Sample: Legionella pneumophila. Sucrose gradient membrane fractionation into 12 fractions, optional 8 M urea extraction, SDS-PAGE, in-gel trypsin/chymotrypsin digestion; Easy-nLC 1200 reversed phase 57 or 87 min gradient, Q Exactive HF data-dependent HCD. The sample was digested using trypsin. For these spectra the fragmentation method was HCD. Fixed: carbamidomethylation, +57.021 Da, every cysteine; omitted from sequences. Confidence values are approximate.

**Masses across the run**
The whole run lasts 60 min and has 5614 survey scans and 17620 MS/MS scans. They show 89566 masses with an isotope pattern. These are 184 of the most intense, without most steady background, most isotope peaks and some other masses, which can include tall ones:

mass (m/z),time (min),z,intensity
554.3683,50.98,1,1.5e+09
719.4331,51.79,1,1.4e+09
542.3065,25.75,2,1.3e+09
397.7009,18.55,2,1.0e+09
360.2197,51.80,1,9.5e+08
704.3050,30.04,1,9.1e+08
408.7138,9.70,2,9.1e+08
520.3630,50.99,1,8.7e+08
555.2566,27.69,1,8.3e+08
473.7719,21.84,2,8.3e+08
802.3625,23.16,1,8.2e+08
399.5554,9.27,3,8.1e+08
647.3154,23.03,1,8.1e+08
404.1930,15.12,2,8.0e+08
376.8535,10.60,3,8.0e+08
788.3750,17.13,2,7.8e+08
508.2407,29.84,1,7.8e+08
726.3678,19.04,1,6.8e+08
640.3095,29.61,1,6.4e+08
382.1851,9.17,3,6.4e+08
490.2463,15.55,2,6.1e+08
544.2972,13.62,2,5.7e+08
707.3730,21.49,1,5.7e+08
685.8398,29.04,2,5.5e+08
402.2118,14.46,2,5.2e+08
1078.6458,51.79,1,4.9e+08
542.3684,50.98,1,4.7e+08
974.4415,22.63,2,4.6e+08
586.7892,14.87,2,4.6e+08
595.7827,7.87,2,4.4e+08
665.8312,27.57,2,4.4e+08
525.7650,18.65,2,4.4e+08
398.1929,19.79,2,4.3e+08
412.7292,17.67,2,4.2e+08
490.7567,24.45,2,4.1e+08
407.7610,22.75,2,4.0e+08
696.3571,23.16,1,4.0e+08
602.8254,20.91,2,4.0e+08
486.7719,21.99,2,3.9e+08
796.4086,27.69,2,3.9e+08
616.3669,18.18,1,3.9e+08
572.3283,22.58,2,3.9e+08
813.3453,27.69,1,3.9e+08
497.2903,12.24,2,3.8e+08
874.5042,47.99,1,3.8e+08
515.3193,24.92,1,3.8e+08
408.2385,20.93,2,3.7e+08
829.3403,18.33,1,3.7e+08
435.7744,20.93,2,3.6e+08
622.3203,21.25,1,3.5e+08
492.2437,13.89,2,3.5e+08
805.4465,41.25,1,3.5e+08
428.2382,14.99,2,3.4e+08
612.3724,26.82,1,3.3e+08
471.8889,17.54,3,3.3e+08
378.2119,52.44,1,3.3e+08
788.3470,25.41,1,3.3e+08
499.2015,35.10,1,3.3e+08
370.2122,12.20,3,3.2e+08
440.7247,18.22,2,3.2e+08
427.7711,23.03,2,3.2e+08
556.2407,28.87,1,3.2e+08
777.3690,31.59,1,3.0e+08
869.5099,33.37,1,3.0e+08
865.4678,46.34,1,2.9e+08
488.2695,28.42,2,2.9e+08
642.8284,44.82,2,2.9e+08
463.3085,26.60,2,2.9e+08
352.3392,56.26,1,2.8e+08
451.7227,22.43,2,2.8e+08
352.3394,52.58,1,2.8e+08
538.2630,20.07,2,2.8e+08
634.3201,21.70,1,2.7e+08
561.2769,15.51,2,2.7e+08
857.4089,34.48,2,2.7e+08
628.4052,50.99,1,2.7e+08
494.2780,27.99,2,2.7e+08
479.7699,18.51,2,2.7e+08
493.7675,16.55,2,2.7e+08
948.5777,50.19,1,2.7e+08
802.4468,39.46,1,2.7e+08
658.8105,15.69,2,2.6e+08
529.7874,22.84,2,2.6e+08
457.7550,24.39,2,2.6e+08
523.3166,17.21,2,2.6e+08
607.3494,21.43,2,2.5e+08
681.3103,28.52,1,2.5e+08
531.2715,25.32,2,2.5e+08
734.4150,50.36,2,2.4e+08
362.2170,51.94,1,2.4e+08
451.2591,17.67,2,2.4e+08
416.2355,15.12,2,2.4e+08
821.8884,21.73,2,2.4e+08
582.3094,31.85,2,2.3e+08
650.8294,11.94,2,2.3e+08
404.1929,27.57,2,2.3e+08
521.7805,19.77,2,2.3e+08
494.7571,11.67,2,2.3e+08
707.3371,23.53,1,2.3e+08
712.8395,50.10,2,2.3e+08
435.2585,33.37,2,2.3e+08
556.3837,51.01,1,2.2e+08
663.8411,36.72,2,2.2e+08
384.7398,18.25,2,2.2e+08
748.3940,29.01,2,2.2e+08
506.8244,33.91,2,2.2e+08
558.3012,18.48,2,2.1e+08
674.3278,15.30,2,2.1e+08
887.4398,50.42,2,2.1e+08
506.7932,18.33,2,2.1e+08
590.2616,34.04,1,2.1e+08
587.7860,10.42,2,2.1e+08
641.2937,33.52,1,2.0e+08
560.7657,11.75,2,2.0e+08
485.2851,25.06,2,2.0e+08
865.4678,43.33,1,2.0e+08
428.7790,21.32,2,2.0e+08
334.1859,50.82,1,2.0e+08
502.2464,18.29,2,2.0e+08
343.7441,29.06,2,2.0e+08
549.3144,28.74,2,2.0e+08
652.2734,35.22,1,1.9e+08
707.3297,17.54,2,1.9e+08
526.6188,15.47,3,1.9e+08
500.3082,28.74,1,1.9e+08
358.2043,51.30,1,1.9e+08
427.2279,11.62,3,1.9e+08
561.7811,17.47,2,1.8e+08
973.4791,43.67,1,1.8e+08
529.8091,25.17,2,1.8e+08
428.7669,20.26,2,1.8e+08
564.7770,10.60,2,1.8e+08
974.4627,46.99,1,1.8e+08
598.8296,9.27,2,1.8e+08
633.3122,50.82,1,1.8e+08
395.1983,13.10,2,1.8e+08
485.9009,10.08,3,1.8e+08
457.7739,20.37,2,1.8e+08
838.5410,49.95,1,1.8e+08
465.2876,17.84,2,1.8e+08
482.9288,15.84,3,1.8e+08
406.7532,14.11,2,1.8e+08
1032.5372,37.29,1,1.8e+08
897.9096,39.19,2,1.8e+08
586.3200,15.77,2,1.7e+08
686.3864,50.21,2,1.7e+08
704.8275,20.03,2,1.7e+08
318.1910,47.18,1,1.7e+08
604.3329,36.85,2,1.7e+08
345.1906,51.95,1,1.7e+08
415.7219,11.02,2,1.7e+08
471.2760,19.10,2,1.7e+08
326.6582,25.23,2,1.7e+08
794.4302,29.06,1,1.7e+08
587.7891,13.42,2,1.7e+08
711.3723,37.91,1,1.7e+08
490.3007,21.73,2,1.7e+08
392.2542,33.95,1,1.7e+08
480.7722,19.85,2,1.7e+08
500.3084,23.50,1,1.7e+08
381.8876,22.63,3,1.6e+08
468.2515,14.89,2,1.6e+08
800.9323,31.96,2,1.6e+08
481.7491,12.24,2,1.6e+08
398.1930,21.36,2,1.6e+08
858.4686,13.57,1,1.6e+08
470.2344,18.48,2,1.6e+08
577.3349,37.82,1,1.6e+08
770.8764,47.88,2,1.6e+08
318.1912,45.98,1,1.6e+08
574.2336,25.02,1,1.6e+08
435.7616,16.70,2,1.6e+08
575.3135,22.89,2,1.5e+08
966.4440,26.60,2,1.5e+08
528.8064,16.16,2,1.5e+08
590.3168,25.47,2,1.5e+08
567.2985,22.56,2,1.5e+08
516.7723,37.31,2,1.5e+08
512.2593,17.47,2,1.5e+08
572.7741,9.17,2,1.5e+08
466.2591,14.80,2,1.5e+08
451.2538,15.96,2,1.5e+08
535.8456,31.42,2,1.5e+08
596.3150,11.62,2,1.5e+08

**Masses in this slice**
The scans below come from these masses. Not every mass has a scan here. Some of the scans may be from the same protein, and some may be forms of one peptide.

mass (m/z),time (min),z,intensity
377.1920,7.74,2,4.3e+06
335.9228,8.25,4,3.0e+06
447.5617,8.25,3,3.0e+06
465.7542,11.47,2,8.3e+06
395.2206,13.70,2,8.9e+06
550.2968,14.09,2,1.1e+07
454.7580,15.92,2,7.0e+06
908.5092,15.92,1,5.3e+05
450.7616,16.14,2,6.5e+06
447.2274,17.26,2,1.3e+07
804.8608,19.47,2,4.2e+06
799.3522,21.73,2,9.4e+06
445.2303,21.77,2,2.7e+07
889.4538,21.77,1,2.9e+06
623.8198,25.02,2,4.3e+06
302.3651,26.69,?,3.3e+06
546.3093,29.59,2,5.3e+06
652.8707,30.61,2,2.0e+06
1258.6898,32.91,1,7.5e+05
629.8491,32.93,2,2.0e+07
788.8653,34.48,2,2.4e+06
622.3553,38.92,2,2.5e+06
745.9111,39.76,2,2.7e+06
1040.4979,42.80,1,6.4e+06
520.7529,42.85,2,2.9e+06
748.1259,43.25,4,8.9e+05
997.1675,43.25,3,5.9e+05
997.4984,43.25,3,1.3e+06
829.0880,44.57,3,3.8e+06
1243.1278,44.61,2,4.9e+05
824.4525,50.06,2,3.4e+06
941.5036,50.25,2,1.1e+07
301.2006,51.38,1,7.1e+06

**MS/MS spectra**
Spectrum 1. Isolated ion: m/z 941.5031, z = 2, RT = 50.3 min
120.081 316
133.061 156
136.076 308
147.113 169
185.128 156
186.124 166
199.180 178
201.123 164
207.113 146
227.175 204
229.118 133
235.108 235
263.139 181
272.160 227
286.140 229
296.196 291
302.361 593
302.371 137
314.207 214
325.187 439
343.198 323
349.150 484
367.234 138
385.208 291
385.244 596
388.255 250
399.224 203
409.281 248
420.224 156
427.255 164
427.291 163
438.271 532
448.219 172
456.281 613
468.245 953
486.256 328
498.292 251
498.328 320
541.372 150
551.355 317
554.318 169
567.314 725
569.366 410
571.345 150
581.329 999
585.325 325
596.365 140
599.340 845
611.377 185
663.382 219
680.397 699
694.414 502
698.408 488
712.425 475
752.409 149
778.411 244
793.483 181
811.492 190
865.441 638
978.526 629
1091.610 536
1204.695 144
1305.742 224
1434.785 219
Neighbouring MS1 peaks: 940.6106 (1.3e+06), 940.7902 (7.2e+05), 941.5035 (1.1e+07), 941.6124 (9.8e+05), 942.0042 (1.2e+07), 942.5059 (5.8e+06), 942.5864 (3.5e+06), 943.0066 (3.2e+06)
Rank 1: AYNVETLLLSDFQAGLK [0.99]
Source protein: Lysosomal dipeptide transporter MFSD1 (uhpC_1, A0A2S6FBV6)
Peak identities: y8 (865.441) | y9 (978.526) | y10 (1091.610) | b3 (349.150) | F immonium (120.081) | Y immonium (136.076) | internal-LLS-H2O (296.196) | y4 (388.255) | y7 (778.411) | b2 (235.108) | y12 (1305.742) | y6 (663.382) | y13 (1434.785) | internal-LLS (314.207) | b4 (448.219) | y1 (147.113) | internal-LLLS (427.291) | a4 (420.224) | a2 (207.113) | y11 (1204.695)

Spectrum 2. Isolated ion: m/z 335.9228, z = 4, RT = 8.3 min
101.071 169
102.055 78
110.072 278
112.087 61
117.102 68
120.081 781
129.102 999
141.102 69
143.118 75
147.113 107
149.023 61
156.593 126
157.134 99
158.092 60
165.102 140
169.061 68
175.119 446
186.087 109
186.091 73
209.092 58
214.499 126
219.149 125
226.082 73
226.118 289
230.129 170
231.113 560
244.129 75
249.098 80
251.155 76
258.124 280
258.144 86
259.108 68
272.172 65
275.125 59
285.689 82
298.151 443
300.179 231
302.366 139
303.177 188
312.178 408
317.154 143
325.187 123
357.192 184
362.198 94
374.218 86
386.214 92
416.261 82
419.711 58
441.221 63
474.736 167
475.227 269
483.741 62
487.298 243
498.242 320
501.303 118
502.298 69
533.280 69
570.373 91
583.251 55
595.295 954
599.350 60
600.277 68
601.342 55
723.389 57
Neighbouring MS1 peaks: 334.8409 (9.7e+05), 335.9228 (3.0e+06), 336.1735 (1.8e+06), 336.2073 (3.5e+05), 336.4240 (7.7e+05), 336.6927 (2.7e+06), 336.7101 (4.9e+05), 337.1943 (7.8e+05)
Rank 1: QFVQDKPGEHR [0.99]
Source protein: Lysosomal dipeptide transporter MFSD1 (uhpC_1, A0A2S6FBV6)
Peak identities: y5 (595.295) | F immonium (120.081) | y1 (175.119) | y5++ (298.151) | y2 (312.178) | y4 (498.242) | b2-H2O (258.124) | H immonium (110.072) | y8-NH3++ (475.227) | b3-H2O (357.192) | a1 (101.071) | y8-H2O++ (474.736) | y2++ (156.593) | y6++ (362.198) | E immonium (102.055) | internal-DK (244.129) | y9++ (533.280) | b5-H2O (600.277) | b2-NH3 (259.108) | y3 (441.221) | y8++ (483.741) | R-NH3 immonium (112.087) | y1-NH3 (158.092) | y7++ (419.711) | y6 (723.389)

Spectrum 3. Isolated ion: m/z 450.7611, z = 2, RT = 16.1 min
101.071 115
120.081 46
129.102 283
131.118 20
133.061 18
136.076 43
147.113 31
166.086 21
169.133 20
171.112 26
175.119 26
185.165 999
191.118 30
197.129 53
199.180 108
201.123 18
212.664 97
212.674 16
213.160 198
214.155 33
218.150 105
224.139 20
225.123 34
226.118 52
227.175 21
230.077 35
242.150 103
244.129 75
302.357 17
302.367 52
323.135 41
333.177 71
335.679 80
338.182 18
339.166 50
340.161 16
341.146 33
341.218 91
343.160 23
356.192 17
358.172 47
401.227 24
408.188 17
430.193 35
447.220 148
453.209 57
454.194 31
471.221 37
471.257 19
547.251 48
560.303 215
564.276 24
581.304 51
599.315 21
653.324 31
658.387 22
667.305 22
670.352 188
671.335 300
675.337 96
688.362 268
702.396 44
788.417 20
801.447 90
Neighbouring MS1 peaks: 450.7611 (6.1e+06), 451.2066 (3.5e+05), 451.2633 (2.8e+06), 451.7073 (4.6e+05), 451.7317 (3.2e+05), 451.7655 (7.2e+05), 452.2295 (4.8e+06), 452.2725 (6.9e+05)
Rank 1: VIQLNDKA [0.99]
Source protein: Cupin domain-containing protein (O6C86_12890, A0AAN2RTH5)
Peak identities: a2 (185.165) | y6-NH3 (671.335) | y6 (688.362) | y5 (560.303) | b2 (213.160) | y6-H2O (670.352) | y4 (447.220) | Q immonium (101.071) | y2 (218.150) | internal-IQ (242.150) | b3 (341.218) | y7 (801.447) | y6-H2O++ (335.679) | internal-DK (244.129) | y3 (333.177) | internal-NDK (358.172) | internal-QLND (471.221) | y4-NH3 (430.193) | internal-ND (230.077) | internal-IQ-CO (214.155) | y7++ (401.227) | internal-LND (343.160) | internal-LNDK (471.257) | y2-NH3 (201.123) | internal-QLN (356.192)

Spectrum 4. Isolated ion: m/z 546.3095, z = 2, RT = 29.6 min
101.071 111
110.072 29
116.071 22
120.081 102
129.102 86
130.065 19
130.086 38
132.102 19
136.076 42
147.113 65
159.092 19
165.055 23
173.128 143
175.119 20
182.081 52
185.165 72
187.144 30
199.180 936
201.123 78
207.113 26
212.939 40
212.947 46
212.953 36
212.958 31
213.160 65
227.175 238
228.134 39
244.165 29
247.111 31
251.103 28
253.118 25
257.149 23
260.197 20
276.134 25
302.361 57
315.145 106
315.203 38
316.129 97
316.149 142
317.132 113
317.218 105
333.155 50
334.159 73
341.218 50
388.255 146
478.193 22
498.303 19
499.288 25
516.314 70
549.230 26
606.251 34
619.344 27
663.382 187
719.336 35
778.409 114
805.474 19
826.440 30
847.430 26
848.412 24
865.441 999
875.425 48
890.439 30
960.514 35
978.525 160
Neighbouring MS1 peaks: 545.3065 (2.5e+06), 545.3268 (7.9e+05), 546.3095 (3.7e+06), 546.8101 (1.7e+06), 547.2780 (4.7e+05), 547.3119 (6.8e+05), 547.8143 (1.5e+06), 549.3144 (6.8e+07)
Against scan 1, this peptide measures about 790.39 Da lighter. The peaks in common include scan 1's y1, y4, y6, y7, y8 and y9.
Rank 1: LLSDFQAGLK [0.99]
Source protein: Lysosomal dipeptide transporter MFSD1 (uhpC_1, A0A2S6FBV6)
Peak identities: y8 (865.441) | a2 (199.180) | b2 (227.175) | y6 (663.382) | y9 (978.525) | y4 (388.255) | internal-LS-CO (173.128) | internal-LSD (316.149) | y7 (778.409) | Q immonium (101.071) | y3 (317.218) | F immonium (120.081) | y1-H2O (129.102) | internal-LS (201.123) | y5 (516.314) | y1 (147.113) | y1-NH3 (130.086) | y9-H2O (960.514) | y8-H2O (847.430) | internal-FQ (276.134) | y5-NH3 (499.288) | y8-NH3 (848.412) | internal-SDFQ (478.193) | y2 (260.197)

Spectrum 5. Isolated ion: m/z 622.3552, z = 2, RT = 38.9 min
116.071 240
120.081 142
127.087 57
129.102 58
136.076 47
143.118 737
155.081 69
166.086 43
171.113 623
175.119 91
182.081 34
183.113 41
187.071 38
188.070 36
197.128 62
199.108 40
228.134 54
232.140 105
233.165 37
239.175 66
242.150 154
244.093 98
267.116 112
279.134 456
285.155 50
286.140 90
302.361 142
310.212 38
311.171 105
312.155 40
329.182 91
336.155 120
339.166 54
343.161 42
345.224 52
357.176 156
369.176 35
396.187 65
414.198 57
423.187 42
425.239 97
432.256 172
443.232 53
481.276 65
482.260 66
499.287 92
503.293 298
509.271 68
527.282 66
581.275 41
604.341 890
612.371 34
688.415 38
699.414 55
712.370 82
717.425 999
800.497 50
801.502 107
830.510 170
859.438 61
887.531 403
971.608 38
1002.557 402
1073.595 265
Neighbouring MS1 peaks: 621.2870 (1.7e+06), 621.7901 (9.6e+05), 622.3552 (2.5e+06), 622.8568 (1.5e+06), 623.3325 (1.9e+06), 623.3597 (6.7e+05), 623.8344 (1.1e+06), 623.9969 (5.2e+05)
Rank 1: GLADGLLTASIGR [0.99]
Source protein: Lysosomal dipeptide transporter MFSD1 (uhpC_1, A0A2S6FBV6)
Peak identities: y7 (717.425) | y6 (604.341) | a2 (143.118) | b2 (171.113) | y9 (887.531) | y10 (1002.557) | y5 (503.293) | y11 (1073.595) | y4 (432.256) | y8 (830.510) | b4 (357.176) | b3 (242.150) | y2 (232.140) | internal-ADG (244.093) | a6 (499.287) | y1 (175.119) | a4 (329.182) | internal-DGL (286.140) | b6-H2O (509.271) | b6 (527.282) | b5-H2O (396.187) | b5 (414.198) | y7-H2O (699.414) | b4-H2O (339.166) | y3 (345.224) | internal-AD (187.071)

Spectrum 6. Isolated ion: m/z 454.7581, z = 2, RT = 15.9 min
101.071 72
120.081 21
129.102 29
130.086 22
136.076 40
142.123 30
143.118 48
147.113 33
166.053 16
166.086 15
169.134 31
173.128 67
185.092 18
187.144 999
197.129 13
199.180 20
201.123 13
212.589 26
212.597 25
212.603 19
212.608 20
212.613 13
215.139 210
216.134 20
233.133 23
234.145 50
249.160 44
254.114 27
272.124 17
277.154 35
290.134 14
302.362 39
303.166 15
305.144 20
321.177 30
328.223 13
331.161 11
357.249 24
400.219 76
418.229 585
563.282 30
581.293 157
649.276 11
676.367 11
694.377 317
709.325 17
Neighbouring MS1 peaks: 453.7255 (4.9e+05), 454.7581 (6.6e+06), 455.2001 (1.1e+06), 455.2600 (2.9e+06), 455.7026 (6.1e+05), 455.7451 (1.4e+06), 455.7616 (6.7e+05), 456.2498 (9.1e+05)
Rank 1: TIIYPSSK [0.99]
Source protein: Cupin domain-containing protein (O6C86_12890, A0AAN2RTH5)
Peak identities: a2 (187.144) | y4 (418.229) | y6 (694.377) | b2 (215.139) | y5 (581.293) | y4-H2O (400.219) | y2 (234.145) | internal-IY-CO (249.160) | Y immonium (136.076) | internal-IY (277.154) | y1 (147.113) | y5-H2O (563.282) | y3 (321.177) | y1-H2O (129.102) | internal-PSS-H2O (254.114) | y1-NH3 (130.086) | y2-H2O (216.134) | internal-PS (185.092) | internal-PSS (272.124) | y3-H2O (303.166) | b3 (328.223) | b2-H2O (197.129) | y6-H2O (676.367)

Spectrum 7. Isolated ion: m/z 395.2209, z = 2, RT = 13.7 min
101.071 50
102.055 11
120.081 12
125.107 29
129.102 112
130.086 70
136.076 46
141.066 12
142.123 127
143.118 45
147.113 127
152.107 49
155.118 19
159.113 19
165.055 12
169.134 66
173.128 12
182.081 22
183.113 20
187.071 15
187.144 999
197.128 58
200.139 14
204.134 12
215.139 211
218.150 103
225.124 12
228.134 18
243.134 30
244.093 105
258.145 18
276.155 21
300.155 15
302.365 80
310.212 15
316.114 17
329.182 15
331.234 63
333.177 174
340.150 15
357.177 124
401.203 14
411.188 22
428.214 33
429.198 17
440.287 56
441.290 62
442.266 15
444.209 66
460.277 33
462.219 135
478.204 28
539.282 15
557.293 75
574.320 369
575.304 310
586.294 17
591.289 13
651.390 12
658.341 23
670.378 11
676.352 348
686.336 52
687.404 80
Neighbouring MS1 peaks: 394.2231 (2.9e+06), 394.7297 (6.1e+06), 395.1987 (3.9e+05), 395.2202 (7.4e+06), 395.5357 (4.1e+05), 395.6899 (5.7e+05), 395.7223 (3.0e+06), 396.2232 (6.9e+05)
Rank 1: LTIEGEK [0.99]
Source protein: Hsp20/alpha crystallin family protein (JBK99_03280, A0A128WWB4)
Peak identities: a2 (187.144) | y6 (676.352) | y5 (575.304) | b2 (215.139) | y3 (333.177) | y4 (462.219) | y1 (147.113) | y1-H2O (129.102) | y5-H2O (557.293) | y1-NH3 (130.086) | y4-H2O (444.209) | b2-H2O (197.128) | internal-IE (243.134) | y6-H2O (658.341) | y2 (276.155) | y2-H2O (258.145) | internal-IEGE (429.198) | internal-EGE (316.114) | internal-IEG (300.155) | internal-EG (187.071) | b3-H2O (310.212) | internal-TIEG (401.203) | internal-IE-H2O (225.124) | E immonium (102.055)

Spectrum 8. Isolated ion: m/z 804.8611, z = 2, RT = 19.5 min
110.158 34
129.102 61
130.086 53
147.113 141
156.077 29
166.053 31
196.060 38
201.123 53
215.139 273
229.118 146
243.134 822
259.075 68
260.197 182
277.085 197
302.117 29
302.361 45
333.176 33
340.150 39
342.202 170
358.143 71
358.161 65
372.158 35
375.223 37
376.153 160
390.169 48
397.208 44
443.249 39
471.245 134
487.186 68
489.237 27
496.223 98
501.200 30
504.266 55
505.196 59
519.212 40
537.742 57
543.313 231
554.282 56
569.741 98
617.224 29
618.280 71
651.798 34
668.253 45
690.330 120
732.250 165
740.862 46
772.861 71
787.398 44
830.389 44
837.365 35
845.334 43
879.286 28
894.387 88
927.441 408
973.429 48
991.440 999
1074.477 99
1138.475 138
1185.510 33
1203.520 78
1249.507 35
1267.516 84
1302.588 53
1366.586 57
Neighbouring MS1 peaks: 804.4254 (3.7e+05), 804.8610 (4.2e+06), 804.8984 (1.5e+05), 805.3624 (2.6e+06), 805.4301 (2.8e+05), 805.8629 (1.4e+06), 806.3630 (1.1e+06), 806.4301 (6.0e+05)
Rank 1: IEVEM(ox)PGM(ox)GEEDIK [0.99]
Source protein: Hsp20/alpha crystallin family protein (JBK99_03280, A0A128WWB4)
Peak identities: y9 (991.440) | b2 (243.134) | y9-CH4SO (927.441) | a2 (215.139) | internal-EM(ox) (277.085) | y2 (260.197) | b3 (342.202) | internal-VEM(ox) (376.153) | internal-EV (229.118) | y1 (147.113) | y10 (1138.475) | b4 (471.245) | y6 (690.330) | y10-CH4SO (1074.477) | y10++ (569.741) | y9++ (496.223) | y8 (894.387) | y11 (1267.516) | y11-CH4SO (1203.520) | internal-VEM(ox)-H2O (358.143) | b5 (618.280) | precursor-CH4SO++ (772.861) | internal-EM(ox)-H2O (259.075) | internal-EVE (358.161) | y1-H2O (129.102) | internal-EVEM(ox) (505.196) | y12 (1366.586) | y10-CH4SO++ (537.742) | b5-CH4SO (554.282) | y4 (504.266) | y12-CH4SO (1302.588) | internal-EV-CO (201.123) | y1-NH3 (130.086) | y9-H2O (973.429) | y8-CH4SO (830.389) | internal-EVE-H2O (340.150) | a4 (443.249) | y3 (375.223) | y7 (837.365) | y11-H2O (1249.507) | internal-M(ox)PG (302.117) | internal-PGM(ox)GEE (617.224)

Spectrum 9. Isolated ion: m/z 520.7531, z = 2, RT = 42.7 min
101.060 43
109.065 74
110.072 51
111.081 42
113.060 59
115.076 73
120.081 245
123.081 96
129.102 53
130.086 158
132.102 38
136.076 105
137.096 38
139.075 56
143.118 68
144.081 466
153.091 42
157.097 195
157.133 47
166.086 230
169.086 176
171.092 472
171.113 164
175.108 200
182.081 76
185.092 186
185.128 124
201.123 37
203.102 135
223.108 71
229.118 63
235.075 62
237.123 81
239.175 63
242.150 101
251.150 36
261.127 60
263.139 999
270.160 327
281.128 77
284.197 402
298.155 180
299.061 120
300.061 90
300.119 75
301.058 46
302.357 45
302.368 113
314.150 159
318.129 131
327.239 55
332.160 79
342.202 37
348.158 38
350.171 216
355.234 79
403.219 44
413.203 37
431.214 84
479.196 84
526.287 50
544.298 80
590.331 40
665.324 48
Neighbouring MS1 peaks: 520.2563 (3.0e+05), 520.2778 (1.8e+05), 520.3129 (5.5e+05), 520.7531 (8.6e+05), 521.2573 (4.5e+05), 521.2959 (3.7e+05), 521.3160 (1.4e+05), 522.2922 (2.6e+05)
Rank 1: TTDLLM(ox)SPF [0.99]
Source protein: Hsp20/alpha crystallin family protein (JBK99_03280, A0A128WWB4)
Peak identities: y2 (263.139) | F immonium (120.081) | y1 (166.086) | y3 (350.171) | a2 (175.108) | b2-H2O (185.092) | b2 (203.102) | b3 (318.129) | b4 (431.214) | y4-H2O (479.196) | b5 (544.298) | y3-H2O (332.160) | b3-H2O (300.119) | b5-H2O (526.287) | a4 (403.219) | internal-LM(ox)S (348.158) | internal-DLL (342.202) | b4-H2O (413.203)

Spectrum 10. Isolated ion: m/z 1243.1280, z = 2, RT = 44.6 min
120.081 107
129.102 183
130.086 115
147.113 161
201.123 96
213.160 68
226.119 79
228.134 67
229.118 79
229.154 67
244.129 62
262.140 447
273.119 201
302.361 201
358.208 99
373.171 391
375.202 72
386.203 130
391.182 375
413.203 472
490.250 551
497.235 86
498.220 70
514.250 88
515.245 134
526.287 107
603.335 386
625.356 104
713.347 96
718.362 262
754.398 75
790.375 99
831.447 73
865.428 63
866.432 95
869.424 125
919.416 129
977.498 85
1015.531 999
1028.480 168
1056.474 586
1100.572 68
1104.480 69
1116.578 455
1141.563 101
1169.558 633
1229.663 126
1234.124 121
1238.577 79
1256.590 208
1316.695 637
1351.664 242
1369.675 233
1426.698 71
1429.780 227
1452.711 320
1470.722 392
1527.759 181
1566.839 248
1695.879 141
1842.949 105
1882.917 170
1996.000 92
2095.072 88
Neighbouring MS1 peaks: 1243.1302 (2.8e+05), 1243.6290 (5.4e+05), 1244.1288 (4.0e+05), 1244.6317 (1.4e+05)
Rank 1: SANLEQFEHISLTPSLDIVEDK [0.99]
Source protein: Hsp20/alpha crystallin family protein (JBK99_03280, A0A128WWB4)
Peak identities: y9 (1015.531) | y12 (1316.695) | b10 (1169.558) | b9 (1056.474) | y4 (490.250) | internal-PSLD (413.203) | y10 (1116.578) | y2 (262.140) | b13 (1470.722) | y3-H2O (373.171) | y5 (603.335) | y3 (391.182) | b13-H2O (1452.711) | y6 (718.362) | y14 (1566.839) | b12-H2O (1351.664) | b12 (1369.675) | y13 (1429.780) | b11 (1256.590) | b3 (273.119) | y1-H2O (129.102) | b17 (1882.917) | a9 (1028.480) | y1 (147.113) | y15 (1695.879) | b5 (515.245) | b4 (386.203) | b8 (919.416) | y11 (1229.663) | precursor-H2O++ (1234.124) | y1-NH3 (130.086) | F immonium (120.081) | internal-PSLDI (526.287) | y16 (1842.949) | internal-PSLDIV (625.356) | a10 (1141.563) | b7 (790.375) | a4 (358.208) | internal-IS (201.123) | b18 (1996.000) | b19 (2095.072) | b5-H2O (497.235) | y17-NH3++ (977.498) | internal-LD (229.118) | b11-H2O (1238.577) | y7 (831.447) | b5-NH3 (498.220) | internal-IV (213.160) | internal-NL (228.134) | y2-H2O (244.129)

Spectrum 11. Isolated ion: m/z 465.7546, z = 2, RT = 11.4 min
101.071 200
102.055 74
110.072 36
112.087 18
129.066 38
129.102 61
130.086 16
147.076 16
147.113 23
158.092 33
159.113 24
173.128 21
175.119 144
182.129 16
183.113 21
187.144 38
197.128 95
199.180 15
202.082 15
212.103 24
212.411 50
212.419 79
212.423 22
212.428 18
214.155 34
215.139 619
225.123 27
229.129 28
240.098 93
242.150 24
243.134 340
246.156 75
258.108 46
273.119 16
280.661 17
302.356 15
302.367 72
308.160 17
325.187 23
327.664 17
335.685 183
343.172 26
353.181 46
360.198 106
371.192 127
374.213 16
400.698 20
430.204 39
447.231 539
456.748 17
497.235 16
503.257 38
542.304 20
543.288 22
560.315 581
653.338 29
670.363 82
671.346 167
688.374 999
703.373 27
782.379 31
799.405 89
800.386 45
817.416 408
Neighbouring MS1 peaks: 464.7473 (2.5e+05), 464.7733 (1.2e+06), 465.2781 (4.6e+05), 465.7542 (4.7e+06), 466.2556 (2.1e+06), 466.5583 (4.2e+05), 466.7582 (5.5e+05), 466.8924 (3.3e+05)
Rank 1: IEQLSNAR [0.99]
Source protein: Cupin domain-containing protein (O6C86_12890, A0AAN2RTH5)
Peak identities: y6 (688.374) | a2 (215.139) | y5 (560.315) | y4 (447.231) | y7 (817.416) | b2 (243.134) | Q immonium (101.071) | y6-H2O++ (335.685) | y6-NH3 (671.346) | y1 (175.119) | b3 (371.192) | y3 (360.198) | internal-EQ-H2O (240.098) | y7-H2O (799.405) | y6-H2O (670.363) | y2 (246.156) | E immonium (102.055) | b3-H2O (353.181) | internal-EQ (258.108) | y7-NH3 (800.386) | y4-NH3 (430.204) | internal-QL-CO (214.155) | y1-NH3 (158.092) | y2-NH3 (229.129) | b2-H2O (225.123) | y3-NH3 (343.172) | internal-QL (242.150) | y5-NH3 (543.288) | y5-H2O (542.304) | y7-NH3++ (400.698) | R-NH3 immonium (112.087) | y5++ (280.661) | precursor-H2O++ (456.748) | internal-SNA (273.119) | internal-SN (202.082)

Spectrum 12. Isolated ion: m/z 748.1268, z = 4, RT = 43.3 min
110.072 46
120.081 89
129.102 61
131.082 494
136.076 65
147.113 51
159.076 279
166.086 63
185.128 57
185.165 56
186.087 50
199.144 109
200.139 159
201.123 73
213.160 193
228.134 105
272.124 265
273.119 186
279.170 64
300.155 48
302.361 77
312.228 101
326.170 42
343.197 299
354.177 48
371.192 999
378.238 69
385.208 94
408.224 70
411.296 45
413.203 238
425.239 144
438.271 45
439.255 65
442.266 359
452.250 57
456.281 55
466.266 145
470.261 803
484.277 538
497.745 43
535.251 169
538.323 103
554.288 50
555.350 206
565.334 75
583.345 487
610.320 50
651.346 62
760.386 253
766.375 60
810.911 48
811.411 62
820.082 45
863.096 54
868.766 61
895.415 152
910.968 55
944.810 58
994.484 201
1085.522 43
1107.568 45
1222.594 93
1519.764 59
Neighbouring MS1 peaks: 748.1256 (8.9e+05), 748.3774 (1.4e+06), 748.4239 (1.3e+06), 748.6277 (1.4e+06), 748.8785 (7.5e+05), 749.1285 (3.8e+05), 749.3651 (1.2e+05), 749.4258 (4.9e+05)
Relative to scan 10, the neutral mass is about 504.24 Da heavier. Shared peaks include scan 10's b3 and y1. Moved by the same mass: scan 10's y2 to 766.375 (y6 here), y3 to 895.415 (y7 here), y4 to 994.484 (y8 here), y5 to 1107.568 (y9 here), y6 to 1222.594 (y10 here).
Rank 1: SANLEQFEHISLTPSLDIVEDKDNFK [0.99]
Source protein: Hsp20/alpha crystallin family protein (JBK99_03280, A0A128WWB4)
Peak identities: internal-LEQ (371.192) | a2 (131.082) | b2 (159.076) | y13++ (760.386) | internal-PSLD (413.203) | y8 (994.484) | b3 (273.119) | y7 (895.415) | y10 (1222.594) | F immonium (120.081) | y3 (408.224) | y5 (651.346) | y14++ iso1 (811.411) | y1-H2O (129.102) | y22+++ (868.766) | y6 (766.375) | y13 (1519.764) | y16++ (910.968) | y1 (147.113) | y9++ (554.288) | y14++ (810.911) | H immonium (110.072) | y9 (1107.568) | y8++ (497.745)

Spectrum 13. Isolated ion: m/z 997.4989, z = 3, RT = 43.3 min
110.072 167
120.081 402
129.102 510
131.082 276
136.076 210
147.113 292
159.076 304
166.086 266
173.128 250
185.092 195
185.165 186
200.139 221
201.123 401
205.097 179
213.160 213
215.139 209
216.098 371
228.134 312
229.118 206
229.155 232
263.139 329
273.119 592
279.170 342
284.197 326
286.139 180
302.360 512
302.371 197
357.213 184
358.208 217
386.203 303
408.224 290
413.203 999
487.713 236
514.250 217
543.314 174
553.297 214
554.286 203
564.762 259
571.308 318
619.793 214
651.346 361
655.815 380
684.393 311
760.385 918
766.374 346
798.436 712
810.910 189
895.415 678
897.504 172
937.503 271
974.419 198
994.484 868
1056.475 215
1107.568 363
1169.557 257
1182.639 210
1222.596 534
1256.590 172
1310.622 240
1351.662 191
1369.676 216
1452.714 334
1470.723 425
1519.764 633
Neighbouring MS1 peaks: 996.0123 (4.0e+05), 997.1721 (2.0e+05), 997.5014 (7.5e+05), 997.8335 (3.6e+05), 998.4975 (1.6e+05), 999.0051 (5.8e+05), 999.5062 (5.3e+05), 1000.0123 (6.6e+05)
Rank 1: SANLEQFEHISLTPSLDIVEDKDNFK isolated at M+1 [0.99]
Source protein: Hsp20/alpha crystallin family protein (JBK99_03280, A0A128WWB4)
Peak identities: internal-PSLD (413.203) | y13++ (760.385) | y8 (994.484) | y7 (895.415) | y13 (1519.764) | b3 (273.119) | y10 (1222.596) | y1-H2O (129.102) | b13 (1470.723) | F immonium (120.081) | internal-IS (201.123) | y9 (1107.568) | y5 (651.346) | y6 (766.374) | b13-H2O (1452.714) | internal-NL (228.134) | b2 (159.076) | b4 (386.203) | y1 (147.113) | y3 (408.224) | a2 (131.082) | b10 (1169.557) | internal-IS-CO (173.128) | internal-NL-CO (200.139) | a4 (358.208) | b12 (1369.676) | b9 (1056.475) | b11-H2O++ (619.793) | internal-IV (213.160) | internal-LT (215.139) | internal-LD (229.118) | y9++ (554.286) | internal-PS (185.092) | b12-H2O (1351.662) | y14++ (810.910) | internal-IV-CO (185.165) | internal-TPS (286.139) | b11 (1256.590) | H immonium (110.072)

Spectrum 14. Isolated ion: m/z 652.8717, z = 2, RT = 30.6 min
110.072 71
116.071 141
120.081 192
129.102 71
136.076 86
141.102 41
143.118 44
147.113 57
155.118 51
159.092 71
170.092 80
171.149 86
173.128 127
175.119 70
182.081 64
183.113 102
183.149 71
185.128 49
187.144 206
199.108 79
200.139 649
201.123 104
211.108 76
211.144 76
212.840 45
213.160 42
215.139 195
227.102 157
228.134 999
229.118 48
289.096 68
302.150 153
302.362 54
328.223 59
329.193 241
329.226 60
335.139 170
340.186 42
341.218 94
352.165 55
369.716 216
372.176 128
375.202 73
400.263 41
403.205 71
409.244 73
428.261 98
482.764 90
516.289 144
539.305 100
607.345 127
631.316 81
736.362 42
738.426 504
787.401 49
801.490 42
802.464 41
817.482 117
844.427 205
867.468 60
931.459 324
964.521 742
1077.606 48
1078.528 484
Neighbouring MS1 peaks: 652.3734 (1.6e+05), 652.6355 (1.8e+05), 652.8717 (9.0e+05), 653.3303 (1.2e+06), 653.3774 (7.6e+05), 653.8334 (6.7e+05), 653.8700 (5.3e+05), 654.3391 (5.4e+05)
Rank 1: LNLPEPNVVPGR [0.99]
Source protein: Apolipoprotein N-acyltransferase (cutE, A0A378K3L9)
Peak identities: b2 (228.134) | y9 (964.521) | a2 (200.139) | y7 (738.426) | y3 (329.193) | y7++ (369.716) | internal-PE (227.102) | y10++ (539.305) | y4 (428.261) | b3 (341.218) | y9++ (482.764) | internal-PE-CO (199.108) | b2-NH3 (211.108) | internal-LP (211.144) | internal-LP-CO (183.149) | y1 (175.119) | y8 (867.468) | y10 (1077.606) | internal-LPE (340.186)

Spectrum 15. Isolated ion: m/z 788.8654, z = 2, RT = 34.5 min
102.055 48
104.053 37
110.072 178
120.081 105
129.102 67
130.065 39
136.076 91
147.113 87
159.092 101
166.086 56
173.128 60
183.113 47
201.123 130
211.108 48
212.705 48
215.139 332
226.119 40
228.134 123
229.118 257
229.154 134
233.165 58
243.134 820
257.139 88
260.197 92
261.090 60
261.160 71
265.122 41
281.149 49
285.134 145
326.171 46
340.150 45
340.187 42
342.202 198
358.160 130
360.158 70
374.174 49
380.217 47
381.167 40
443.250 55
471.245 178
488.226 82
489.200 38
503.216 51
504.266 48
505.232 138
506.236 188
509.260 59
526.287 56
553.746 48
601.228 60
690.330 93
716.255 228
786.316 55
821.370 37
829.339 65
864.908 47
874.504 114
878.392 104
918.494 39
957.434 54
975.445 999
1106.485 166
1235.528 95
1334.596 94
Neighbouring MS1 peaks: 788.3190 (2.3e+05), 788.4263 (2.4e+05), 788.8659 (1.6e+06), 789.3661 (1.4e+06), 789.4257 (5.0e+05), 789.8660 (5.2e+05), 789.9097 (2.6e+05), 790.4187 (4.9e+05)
Compared with scan 8, the neutral mass is about 31.99 Da lighter. The peaks in common include scan 8's b2, b3, b4, y1, y2, y4 and y6. Shifted by that mass, divided by the ion's charge: that scan's y10 to 1106.485, y10++ to 553.746, y11 to 1235.528, y12 to 1334.596.
Rank 1: IEVEMPGMGEEDIK [0.99]
Source protein: Hsp20/alpha crystallin family protein (JBK99_03280, A0A128WWB4)
Peak identities: y9 (975.445) | b2 (243.134) | a2 (215.139) | internal-EV (229.118) | b3 (342.202) | b4 (471.245) | y10 (1106.485) | internal-EVE (358.160) | internal-EV-CO (201.123) | y8 (878.392) | y11 (1235.528) | y12 (1334.596) | y6 (690.330) | y2 (260.197) | y1 (147.113) | y9++ (488.226) | internal-VEM (360.158) | y1-H2O (129.102) | internal-PGMGEE (601.228) | internal-EM (261.090) | a4 (443.250) | y9-H2O (957.434) | y4 (504.266) | internal-EV-H2O (211.108) | y10++ (553.746) | E immonium (102.055) | internal-EVE-H2O (340.150) | internal-EVEM (489.200) | M immonium (104.053) | y7 (821.370)

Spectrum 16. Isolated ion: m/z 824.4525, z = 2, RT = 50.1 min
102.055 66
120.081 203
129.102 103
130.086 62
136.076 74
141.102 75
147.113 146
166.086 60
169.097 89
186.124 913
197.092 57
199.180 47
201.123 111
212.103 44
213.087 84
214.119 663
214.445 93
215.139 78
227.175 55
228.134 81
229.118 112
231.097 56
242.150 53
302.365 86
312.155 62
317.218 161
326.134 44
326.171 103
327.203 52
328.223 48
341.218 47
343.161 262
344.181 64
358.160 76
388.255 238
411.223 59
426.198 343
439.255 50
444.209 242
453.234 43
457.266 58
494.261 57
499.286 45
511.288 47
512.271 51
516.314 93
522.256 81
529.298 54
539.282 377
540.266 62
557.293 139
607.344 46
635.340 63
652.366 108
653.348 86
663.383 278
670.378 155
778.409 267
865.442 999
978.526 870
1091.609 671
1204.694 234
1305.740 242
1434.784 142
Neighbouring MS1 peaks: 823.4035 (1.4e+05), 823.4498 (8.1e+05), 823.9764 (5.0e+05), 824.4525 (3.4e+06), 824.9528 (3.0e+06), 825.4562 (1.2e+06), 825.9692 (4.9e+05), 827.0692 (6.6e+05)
Against scan 1, the neutral mass is about 234.10 Da lighter. The peaks in common include scan 1's y6, y7, y8, y9, y10, y11, y12 and y13. Shifted by that mass: scan 1's b4 to 214.119 (b2 here).
Rank 1: NVETLLLSDFQAGLK [0.99]
Source protein: Lysosomal dipeptide transporter MFSD1 (uhpC_1, A0A2S6FBV6)
Peak identities: y8 (865.442) | a2 (186.124) | y9 (978.526) | y10 (1091.609) | b2 (214.119) | b5-H2O (539.282) | b4-H2O (426.198) | y6 (663.383) | y7 (778.409) | b3 (343.161) | b4 (444.209) | y12 (1305.740) | y4 (388.255) | y11 (1204.694) | F immonium (120.081) | y3 (317.218) | b6 (670.378) | y1 (147.113) | y13 (1434.784) | b5 (557.293) | internal-VE (229.118) | internal-LS (201.123) | b6-H2O (652.366) | y1-H2O (129.102) | internal-ETL-H2O (326.171) | y5 (516.314) | b6-NH3 (653.348) | internal-ET-H2O (213.087) | internal-TL (215.139) | E immonium (102.055) | internal-ETL (344.181) | b5-NH3 (540.266) | y1-NH3 (130.086) | internal-ETLL (457.266) | b2-NH3 (197.092) | internal-ET (231.097) | internal-LL (227.175) | a5 (529.298) | internal-AGL (242.150) | internal-TLL (328.223) | internal-LL-CO (199.180) | y5-NH3 (499.286) | b3-NH3 (326.134)

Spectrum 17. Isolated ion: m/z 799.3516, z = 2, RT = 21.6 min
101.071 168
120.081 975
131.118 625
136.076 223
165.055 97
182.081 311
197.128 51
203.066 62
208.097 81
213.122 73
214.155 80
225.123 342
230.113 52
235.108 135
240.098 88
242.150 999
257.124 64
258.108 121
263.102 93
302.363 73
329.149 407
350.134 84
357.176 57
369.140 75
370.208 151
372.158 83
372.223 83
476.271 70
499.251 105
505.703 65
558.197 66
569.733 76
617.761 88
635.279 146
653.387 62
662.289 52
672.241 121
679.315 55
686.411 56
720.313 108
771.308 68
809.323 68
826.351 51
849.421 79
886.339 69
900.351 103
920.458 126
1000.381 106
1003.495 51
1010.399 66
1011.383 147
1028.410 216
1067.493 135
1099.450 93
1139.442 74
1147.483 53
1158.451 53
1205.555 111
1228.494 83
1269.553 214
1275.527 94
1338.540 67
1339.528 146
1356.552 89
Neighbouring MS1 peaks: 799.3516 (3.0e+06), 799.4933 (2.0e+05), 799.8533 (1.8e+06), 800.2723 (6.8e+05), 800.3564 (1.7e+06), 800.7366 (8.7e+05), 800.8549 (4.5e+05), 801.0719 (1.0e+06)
Rank 1: LQQEVNHAM(ox)SDFY [0.99]
Source protein: Hsp20/alpha crystallin family protein (JBK99_03280, A0A128WWB4)
Peak identities: b2 (242.150) | F immonium (120.081) | y2 (329.149) | b2-NH3 (225.123) | y1 (182.081) | Y immonium (136.076) | b11 (1269.553) | Q immonium (101.071) | b3 (370.208) | b11++ (635.279) | y11-NH3 (1339.528) | b9 (1067.493) | internal-DF-CO (235.108) | b8 (920.458) | internal-QE (258.108) | b11-CH4SO (1205.555) | y8 (1000.381) | b4 (499.251) | internal-DF (263.102) | y9 (1099.450) | y11 (1356.552) | internal-QE-H2O (240.098) | internal-SDF (350.134) | y10 (1228.494) | a2 (214.155) | b7 (849.421) | y7 (886.339) | y11-H2O (1338.540) | internal-QQ (257.124) | internal-SD (203.066) | internal-QEV (357.176) | internal-QE-CO (230.113) | b9-CH4SO (1003.495)

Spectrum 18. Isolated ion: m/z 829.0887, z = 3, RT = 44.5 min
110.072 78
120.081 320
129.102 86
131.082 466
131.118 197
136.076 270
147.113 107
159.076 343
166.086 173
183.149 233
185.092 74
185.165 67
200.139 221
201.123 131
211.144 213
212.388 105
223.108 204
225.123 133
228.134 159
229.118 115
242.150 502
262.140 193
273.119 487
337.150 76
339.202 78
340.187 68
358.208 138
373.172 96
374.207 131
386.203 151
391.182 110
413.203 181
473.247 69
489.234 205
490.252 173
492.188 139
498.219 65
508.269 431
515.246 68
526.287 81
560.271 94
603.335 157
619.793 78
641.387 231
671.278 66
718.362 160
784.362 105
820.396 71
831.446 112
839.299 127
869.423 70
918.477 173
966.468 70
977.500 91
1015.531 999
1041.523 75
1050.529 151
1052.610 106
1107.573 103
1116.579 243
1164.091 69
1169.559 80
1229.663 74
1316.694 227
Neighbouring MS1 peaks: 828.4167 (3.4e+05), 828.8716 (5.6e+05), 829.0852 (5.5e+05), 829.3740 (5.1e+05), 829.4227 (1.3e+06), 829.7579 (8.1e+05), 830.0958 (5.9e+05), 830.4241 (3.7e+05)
The same neutral mass as scan 10, at another charge and at about the same time. Shared peaks include that scan's y4, y5, y6, y7, y9, y10, y11 and y12.
Rank 1: SANLEQFEHISLTPSLDIVEDK [0.99]
Source protein: Hsp20/alpha crystallin family protein (JBK99_03280, A0A128WWB4)
Peak identities: y9 (1015.531) | b3 (273.119) | a2 (131.082) | y9++ (508.269) | b2 (159.076) | F immonium (120.081) | y10 (1116.579) | y12 (1316.694) | internal-NL-CO (200.139) | y2 (262.140) | internal-PSLD (413.203) | y4 (490.252) | y8 (918.477) | y6 (718.362) | internal-NL (228.134) | y5 (603.335) | y18++ (1050.529) | b4 (386.203) | a4 (358.208) | internal-IS (201.123) | internal-LD (229.118) | y7 (831.446) | y3 (391.182) | y1 (147.113) | y3-H2O (373.172) | y17-NH3++ (977.500) | y1-H2O (129.102) | internal-PSLDI (526.287) | b10 (1169.559) | b11-H2O++ (619.793) | H immonium (110.072) | y18-H2O++ (1041.523) | y11 (1229.663) | internal-PS (185.092) | y20++ (1164.091) | b5 (515.246) | b5-NH3 (498.219)

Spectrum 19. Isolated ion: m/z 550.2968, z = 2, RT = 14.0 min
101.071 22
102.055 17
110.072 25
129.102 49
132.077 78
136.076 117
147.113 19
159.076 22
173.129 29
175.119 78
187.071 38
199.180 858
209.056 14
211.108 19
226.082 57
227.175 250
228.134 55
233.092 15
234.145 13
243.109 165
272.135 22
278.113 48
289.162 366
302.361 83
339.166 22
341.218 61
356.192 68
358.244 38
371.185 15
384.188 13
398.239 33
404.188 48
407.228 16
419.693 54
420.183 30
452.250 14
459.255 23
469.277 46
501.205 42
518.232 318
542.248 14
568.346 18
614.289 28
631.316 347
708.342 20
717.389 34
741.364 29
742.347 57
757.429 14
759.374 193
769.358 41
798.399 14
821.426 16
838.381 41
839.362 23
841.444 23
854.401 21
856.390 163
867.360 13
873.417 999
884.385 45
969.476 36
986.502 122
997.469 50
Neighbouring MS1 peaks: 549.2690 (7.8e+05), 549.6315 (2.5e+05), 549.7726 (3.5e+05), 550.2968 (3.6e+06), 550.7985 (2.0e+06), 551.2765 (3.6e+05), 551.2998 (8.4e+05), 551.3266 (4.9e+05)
Rank 1: IINQLNDNR [0.99]
Source protein: Acyltransferase (oatA_1, A0A378K7R8)
Peak identities: y7 (873.417) | a2 (199.180) | y2 (289.162) | y5 (631.316) | y4 (518.232) | b2 (227.175) | y6 (759.374) | internal-NQ (243.109) | y7-NH3 (856.390) | y8 (986.502) | y1 (175.119) | internal-INQ (356.192) | b3 (341.218) | y6-NH3 (742.347) | internal-IN (228.134) | y3 (404.188) | b4 (469.277) | y4-NH3 (501.205) | y8-NH3 (969.476) | y6-H2O (741.364) | y5-NH3 (614.289) | y2-NH3 (272.135) | Q immonium (101.071) | y6-H2O++ (371.185) | b4-NH3 (452.250)

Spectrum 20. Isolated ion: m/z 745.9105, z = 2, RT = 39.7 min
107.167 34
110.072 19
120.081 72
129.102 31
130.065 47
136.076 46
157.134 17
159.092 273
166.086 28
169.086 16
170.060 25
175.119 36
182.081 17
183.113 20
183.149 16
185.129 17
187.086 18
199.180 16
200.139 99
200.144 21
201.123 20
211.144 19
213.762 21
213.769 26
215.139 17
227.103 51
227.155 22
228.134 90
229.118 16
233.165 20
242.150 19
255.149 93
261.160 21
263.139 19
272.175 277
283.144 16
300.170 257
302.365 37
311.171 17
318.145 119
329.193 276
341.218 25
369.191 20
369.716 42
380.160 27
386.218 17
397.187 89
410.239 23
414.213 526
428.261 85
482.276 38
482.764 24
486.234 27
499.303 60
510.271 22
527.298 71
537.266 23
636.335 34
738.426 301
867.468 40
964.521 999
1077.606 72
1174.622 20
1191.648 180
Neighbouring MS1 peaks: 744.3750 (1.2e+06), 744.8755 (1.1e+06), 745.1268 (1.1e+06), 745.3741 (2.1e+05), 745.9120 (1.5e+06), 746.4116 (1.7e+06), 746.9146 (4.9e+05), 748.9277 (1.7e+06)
Against scan 14, this peptide measures about 186.08 Da heavier. Recurring here: that scan's y3, y4, y7, y7++, y8, y9, y9++ and y10. Shifted by that mass: scan 14's b2 to 414.213 (b3 here), b3 to 527.298 (b4 here).
Rank 1: WLNLPEPNVVPGR [0.99]
Source protein: Apolipoprotein N-acyltransferase (cutE, A0A378K3L9)
Peak identities: y9 (964.521) | b3 (414.213) | y7 (738.426) | a2 (272.175) | y3 (329.193) | W immonium (159.092) | b2 (300.170) | y11 (1191.648) | internal-LN-CO (200.139) | internal-LN (228.134) | b3-NH3 (397.187) | y4 (428.261) | y10 (1077.606) | b4 (527.298) | a4 (499.303) | internal-PE (227.103) | y7++ (369.716) | y8 (867.468) | y1 (175.119) | internal-PEPNVV (636.335) | internal-LNL (341.218) | y9++ (482.764) | internal-PEPNV (537.266) | internal-PNVV (410.239) | b4-NH3 (510.271) | y11-NH3 (1174.622) | internal-LP (211.144) | a3 (386.218) | internal-PNV (311.171) | internal-LP-CO (183.149)

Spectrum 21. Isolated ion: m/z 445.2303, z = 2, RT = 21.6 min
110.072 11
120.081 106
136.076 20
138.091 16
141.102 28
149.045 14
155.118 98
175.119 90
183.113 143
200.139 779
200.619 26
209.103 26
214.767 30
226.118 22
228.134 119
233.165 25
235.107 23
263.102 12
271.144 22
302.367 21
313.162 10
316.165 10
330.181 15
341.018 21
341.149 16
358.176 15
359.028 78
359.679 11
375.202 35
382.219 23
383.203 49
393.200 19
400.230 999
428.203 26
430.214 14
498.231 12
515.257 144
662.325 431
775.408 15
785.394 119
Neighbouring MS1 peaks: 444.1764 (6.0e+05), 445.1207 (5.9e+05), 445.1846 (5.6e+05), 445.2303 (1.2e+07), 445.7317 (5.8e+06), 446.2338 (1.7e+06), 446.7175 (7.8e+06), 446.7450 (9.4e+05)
Rank 1: NLFDPQR [0.99]
Source protein: Hsp20/alpha crystallin family protein (JBK99_03280, A0A128WWB4)
Peak identities: y3 (400.230) | a2 (200.139) | y5 (662.325) | y4 (515.257) | b2 (228.134) | F immonium (120.081) | y1 (175.119) | y3-NH3 (383.203) | b3 (375.202) | internal-FD-CO (235.107) | y3-H2O (382.219) | internal-PQ (226.118) | b3-NH3 (358.176) | y6 (775.408) | internal-FD (263.102) | y4-NH3 (498.231)

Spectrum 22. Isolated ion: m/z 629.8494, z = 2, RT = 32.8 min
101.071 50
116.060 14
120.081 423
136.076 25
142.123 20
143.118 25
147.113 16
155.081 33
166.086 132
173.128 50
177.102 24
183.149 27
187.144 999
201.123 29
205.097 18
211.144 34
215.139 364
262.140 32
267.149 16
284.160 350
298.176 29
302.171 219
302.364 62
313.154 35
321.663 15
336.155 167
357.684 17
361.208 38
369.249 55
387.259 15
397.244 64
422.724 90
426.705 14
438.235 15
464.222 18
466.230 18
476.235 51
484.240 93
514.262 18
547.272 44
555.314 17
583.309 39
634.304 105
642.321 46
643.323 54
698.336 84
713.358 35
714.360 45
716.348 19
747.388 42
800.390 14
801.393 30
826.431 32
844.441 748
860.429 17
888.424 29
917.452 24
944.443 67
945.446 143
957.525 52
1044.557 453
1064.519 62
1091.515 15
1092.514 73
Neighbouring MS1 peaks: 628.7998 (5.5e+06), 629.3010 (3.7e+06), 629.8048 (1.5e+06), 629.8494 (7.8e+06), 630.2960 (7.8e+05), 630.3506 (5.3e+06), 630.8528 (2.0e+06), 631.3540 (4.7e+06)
Rank 1: TISLPLSADVDK [0.99]
Source protein: Hsp20/alpha crystallin family protein (JBK99_03280, A0A128WWB4)
Peak identities: a2 (187.144) | y8 (844.441) | y10 (1044.557) | b2 (215.139) | b3-H2O (284.160) | b3 (302.171) | y6 (634.304) | internal-PLSAD (484.240) | y8++ (422.724) | b4-H2O (397.244) | y9 (957.525) | y4 (476.235) | internal-IS-CO (173.128) | y5 (547.272) | y7 (747.388) | internal-PLSADV (583.309) | y3 (361.208) | internal-LP (211.144) | y2 (262.140) | y8-H2O (826.431) | internal-IS (201.123) | internal-SLP (298.176) | internal-LP-CO (183.149) | y1 (147.113)

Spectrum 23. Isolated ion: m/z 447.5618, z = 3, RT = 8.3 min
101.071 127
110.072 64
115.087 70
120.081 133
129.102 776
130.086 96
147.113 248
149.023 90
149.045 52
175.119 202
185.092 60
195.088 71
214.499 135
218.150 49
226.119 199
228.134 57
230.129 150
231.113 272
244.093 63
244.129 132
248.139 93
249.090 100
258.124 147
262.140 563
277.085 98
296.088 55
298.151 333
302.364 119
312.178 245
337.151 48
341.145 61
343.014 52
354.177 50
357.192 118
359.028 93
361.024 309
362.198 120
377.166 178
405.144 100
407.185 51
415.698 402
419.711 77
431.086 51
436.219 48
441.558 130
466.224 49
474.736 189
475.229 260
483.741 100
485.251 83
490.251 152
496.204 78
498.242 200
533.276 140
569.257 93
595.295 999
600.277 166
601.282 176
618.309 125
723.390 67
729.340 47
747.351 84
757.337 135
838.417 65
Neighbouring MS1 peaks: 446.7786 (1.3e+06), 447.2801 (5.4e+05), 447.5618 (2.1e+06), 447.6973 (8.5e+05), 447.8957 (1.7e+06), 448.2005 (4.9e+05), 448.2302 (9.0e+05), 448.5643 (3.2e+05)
Same neutral mass as scan 2, at another charge and at about the same time. Shared peaks include scan 2's y4, y5, y5++, y6, y6++, y7++, y8++ and y9++.
Rank 1: QFVQDKPGEHR [0.99]
Source protein: Lysosomal dipeptide transporter MFSD1 (uhpC_1, A0A2S6FBV6)
Peak identities: y5 (595.295) | y5++ (298.151) | y8-NH3++ (475.229) | y2 (312.178) | y1 (175.119) | y4 (498.242) | y8-H2O++ (474.736) | b5-H2O (600.277) | b2-H2O (258.124) | y9++ (533.276) | F immonium (120.081) | internal-DK (244.129) | precursor-H2O+++ (441.558) | a1 (101.071) | y6++ (362.198) | b3-H2O (357.192) | y8++ (483.741) | a2 (248.139) | b4-H2O (485.251) | y7++ (419.711) | y6 (723.390) | y7 (838.417) | H immonium (110.072) | internal-QD (244.093) | internal-VQ (228.134)

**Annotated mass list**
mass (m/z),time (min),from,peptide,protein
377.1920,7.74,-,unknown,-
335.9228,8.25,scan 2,QFVQDKPGEHR,Lysosomal dipeptide transporter MFSD1 (A0A2S6FBV6)
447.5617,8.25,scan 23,QFVQDKPGEHR,Lysosomal dipeptide transporter MFSD1 (A0A2S6FBV6)
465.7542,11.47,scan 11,IEQLSNAR,Cupin domain-containing protein (A0AAN2RTH5)
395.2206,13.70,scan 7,LTIEGEK,Hsp20/alpha crystallin family protein (A0A128WWB4)
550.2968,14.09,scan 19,IINQLNDNR,Acyltransferase (A0A378K7R8)
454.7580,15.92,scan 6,TIIYPSSK,Cupin domain-containing protein (A0AAN2RTH5)
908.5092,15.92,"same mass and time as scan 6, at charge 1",TIIYPSSK,Cupin domain-containing protein (A0AAN2RTH5)
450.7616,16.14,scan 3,VIQLNDKA,Cupin domain-containing protein (A0AAN2RTH5)
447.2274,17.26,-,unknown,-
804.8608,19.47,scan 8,IEVEM(ox)PGM(ox)GEEDIK,Hsp20/alpha crystallin family protein (A0A128WWB4)
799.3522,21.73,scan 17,LQQEVNHAM(ox)SDFY,Hsp20/alpha crystallin family protein (A0A128WWB4)
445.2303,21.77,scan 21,NLFDPQR,Hsp20/alpha crystallin family protein (A0A128WWB4)
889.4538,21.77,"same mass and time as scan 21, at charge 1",NLFDPQR,Hsp20/alpha crystallin family protein (A0A128WWB4)
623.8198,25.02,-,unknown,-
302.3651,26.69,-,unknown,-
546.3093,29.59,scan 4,LLSDFQAGLK,Lysosomal dipeptide transporter MFSD1 (A0A2S6FBV6)
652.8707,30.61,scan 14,LNLPEPNVVPGR,cutE
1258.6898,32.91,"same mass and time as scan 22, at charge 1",TISLPLSADVDK,Hsp20/alpha crystallin family protein (A0A128WWB4)
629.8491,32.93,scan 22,TISLPLSADVDK,Hsp20/alpha crystallin family protein (A0A128WWB4)
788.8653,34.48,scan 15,IEVEMPGMGEEDIK,Hsp20/alpha crystallin family protein (A0A128WWB4)
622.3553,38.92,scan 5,GLADGLLTASIGR,Lysosomal dipeptide transporter MFSD1 (A0A2S6FBV6)
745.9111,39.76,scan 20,WLNLPEPNVVPGR,cutE
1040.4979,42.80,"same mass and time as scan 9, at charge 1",TTDLLM(ox)SPF,Hsp20/alpha crystallin family protein (A0A128WWB4)
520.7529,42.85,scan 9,TTDLLM(ox)SPF,Hsp20/alpha crystallin family protein (A0A128WWB4)
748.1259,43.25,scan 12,SANLEQFEHISLTPSLDIVEDKDNFK,Hsp20/alpha crystallin family protein (A0A128WWB4)
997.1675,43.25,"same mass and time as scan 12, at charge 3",SANLEQFEHISLTPSLDIVEDKDNFK,Hsp20/alpha crystallin family protein (A0A128WWB4)
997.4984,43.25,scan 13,SANLEQFEHISLTPSLDIVEDKDNFK isolated at M+1,Hsp20/alpha crystallin family protein (A0A128WWB4)
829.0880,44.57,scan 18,SANLEQFEHISLTPSLDIVEDK,Hsp20/alpha crystallin family protein (A0A128WWB4)
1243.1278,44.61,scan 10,SANLEQFEHISLTPSLDIVEDK,Hsp20/alpha crystallin family protein (A0A128WWB4)
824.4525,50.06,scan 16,NVETLLLSDFQAGLK,Lysosomal dipeptide transporter MFSD1 (A0A2S6FBV6)
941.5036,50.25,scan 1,AYNVETLLLSDFQAGLK,Lysosomal dipeptide transporter MFSD1 (A0A2S6FBV6)
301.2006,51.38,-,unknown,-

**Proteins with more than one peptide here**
- Scans 1, 2, 4, 5, 16 and 23: 5 peptides of Lysosomal dipeptide transporter MFSD1 (uhpC_1, A0A2S6FBV6). These scans cover residues 103-115, 193-203 and 385-401 of its 427 residues.
- Scans 3, 6 and 11: 3 peptides of Cupin domain-containing protein (O6C86_12890, A0AAN2RTH5). These scans cover residues 31-38, 44-51 and 118-125 of its 125 residues.
- Scans 7, 8, 9, 10, 12, 13, 15, 17, 18, 21 and 22: 8 peptides of Hsp20/alpha crystallin family protein (JBK99_03280, A0A128WWB4). These scans cover residues 12-20, 23-82, 90-96 and 120-131 of its 164 residues.
- Scans 14 and 20: 2 peptides of Apolipoprotein N-acyltransferase (cutE, A0A378K3L9). These scans cover residues 356-368 of its 511 residues.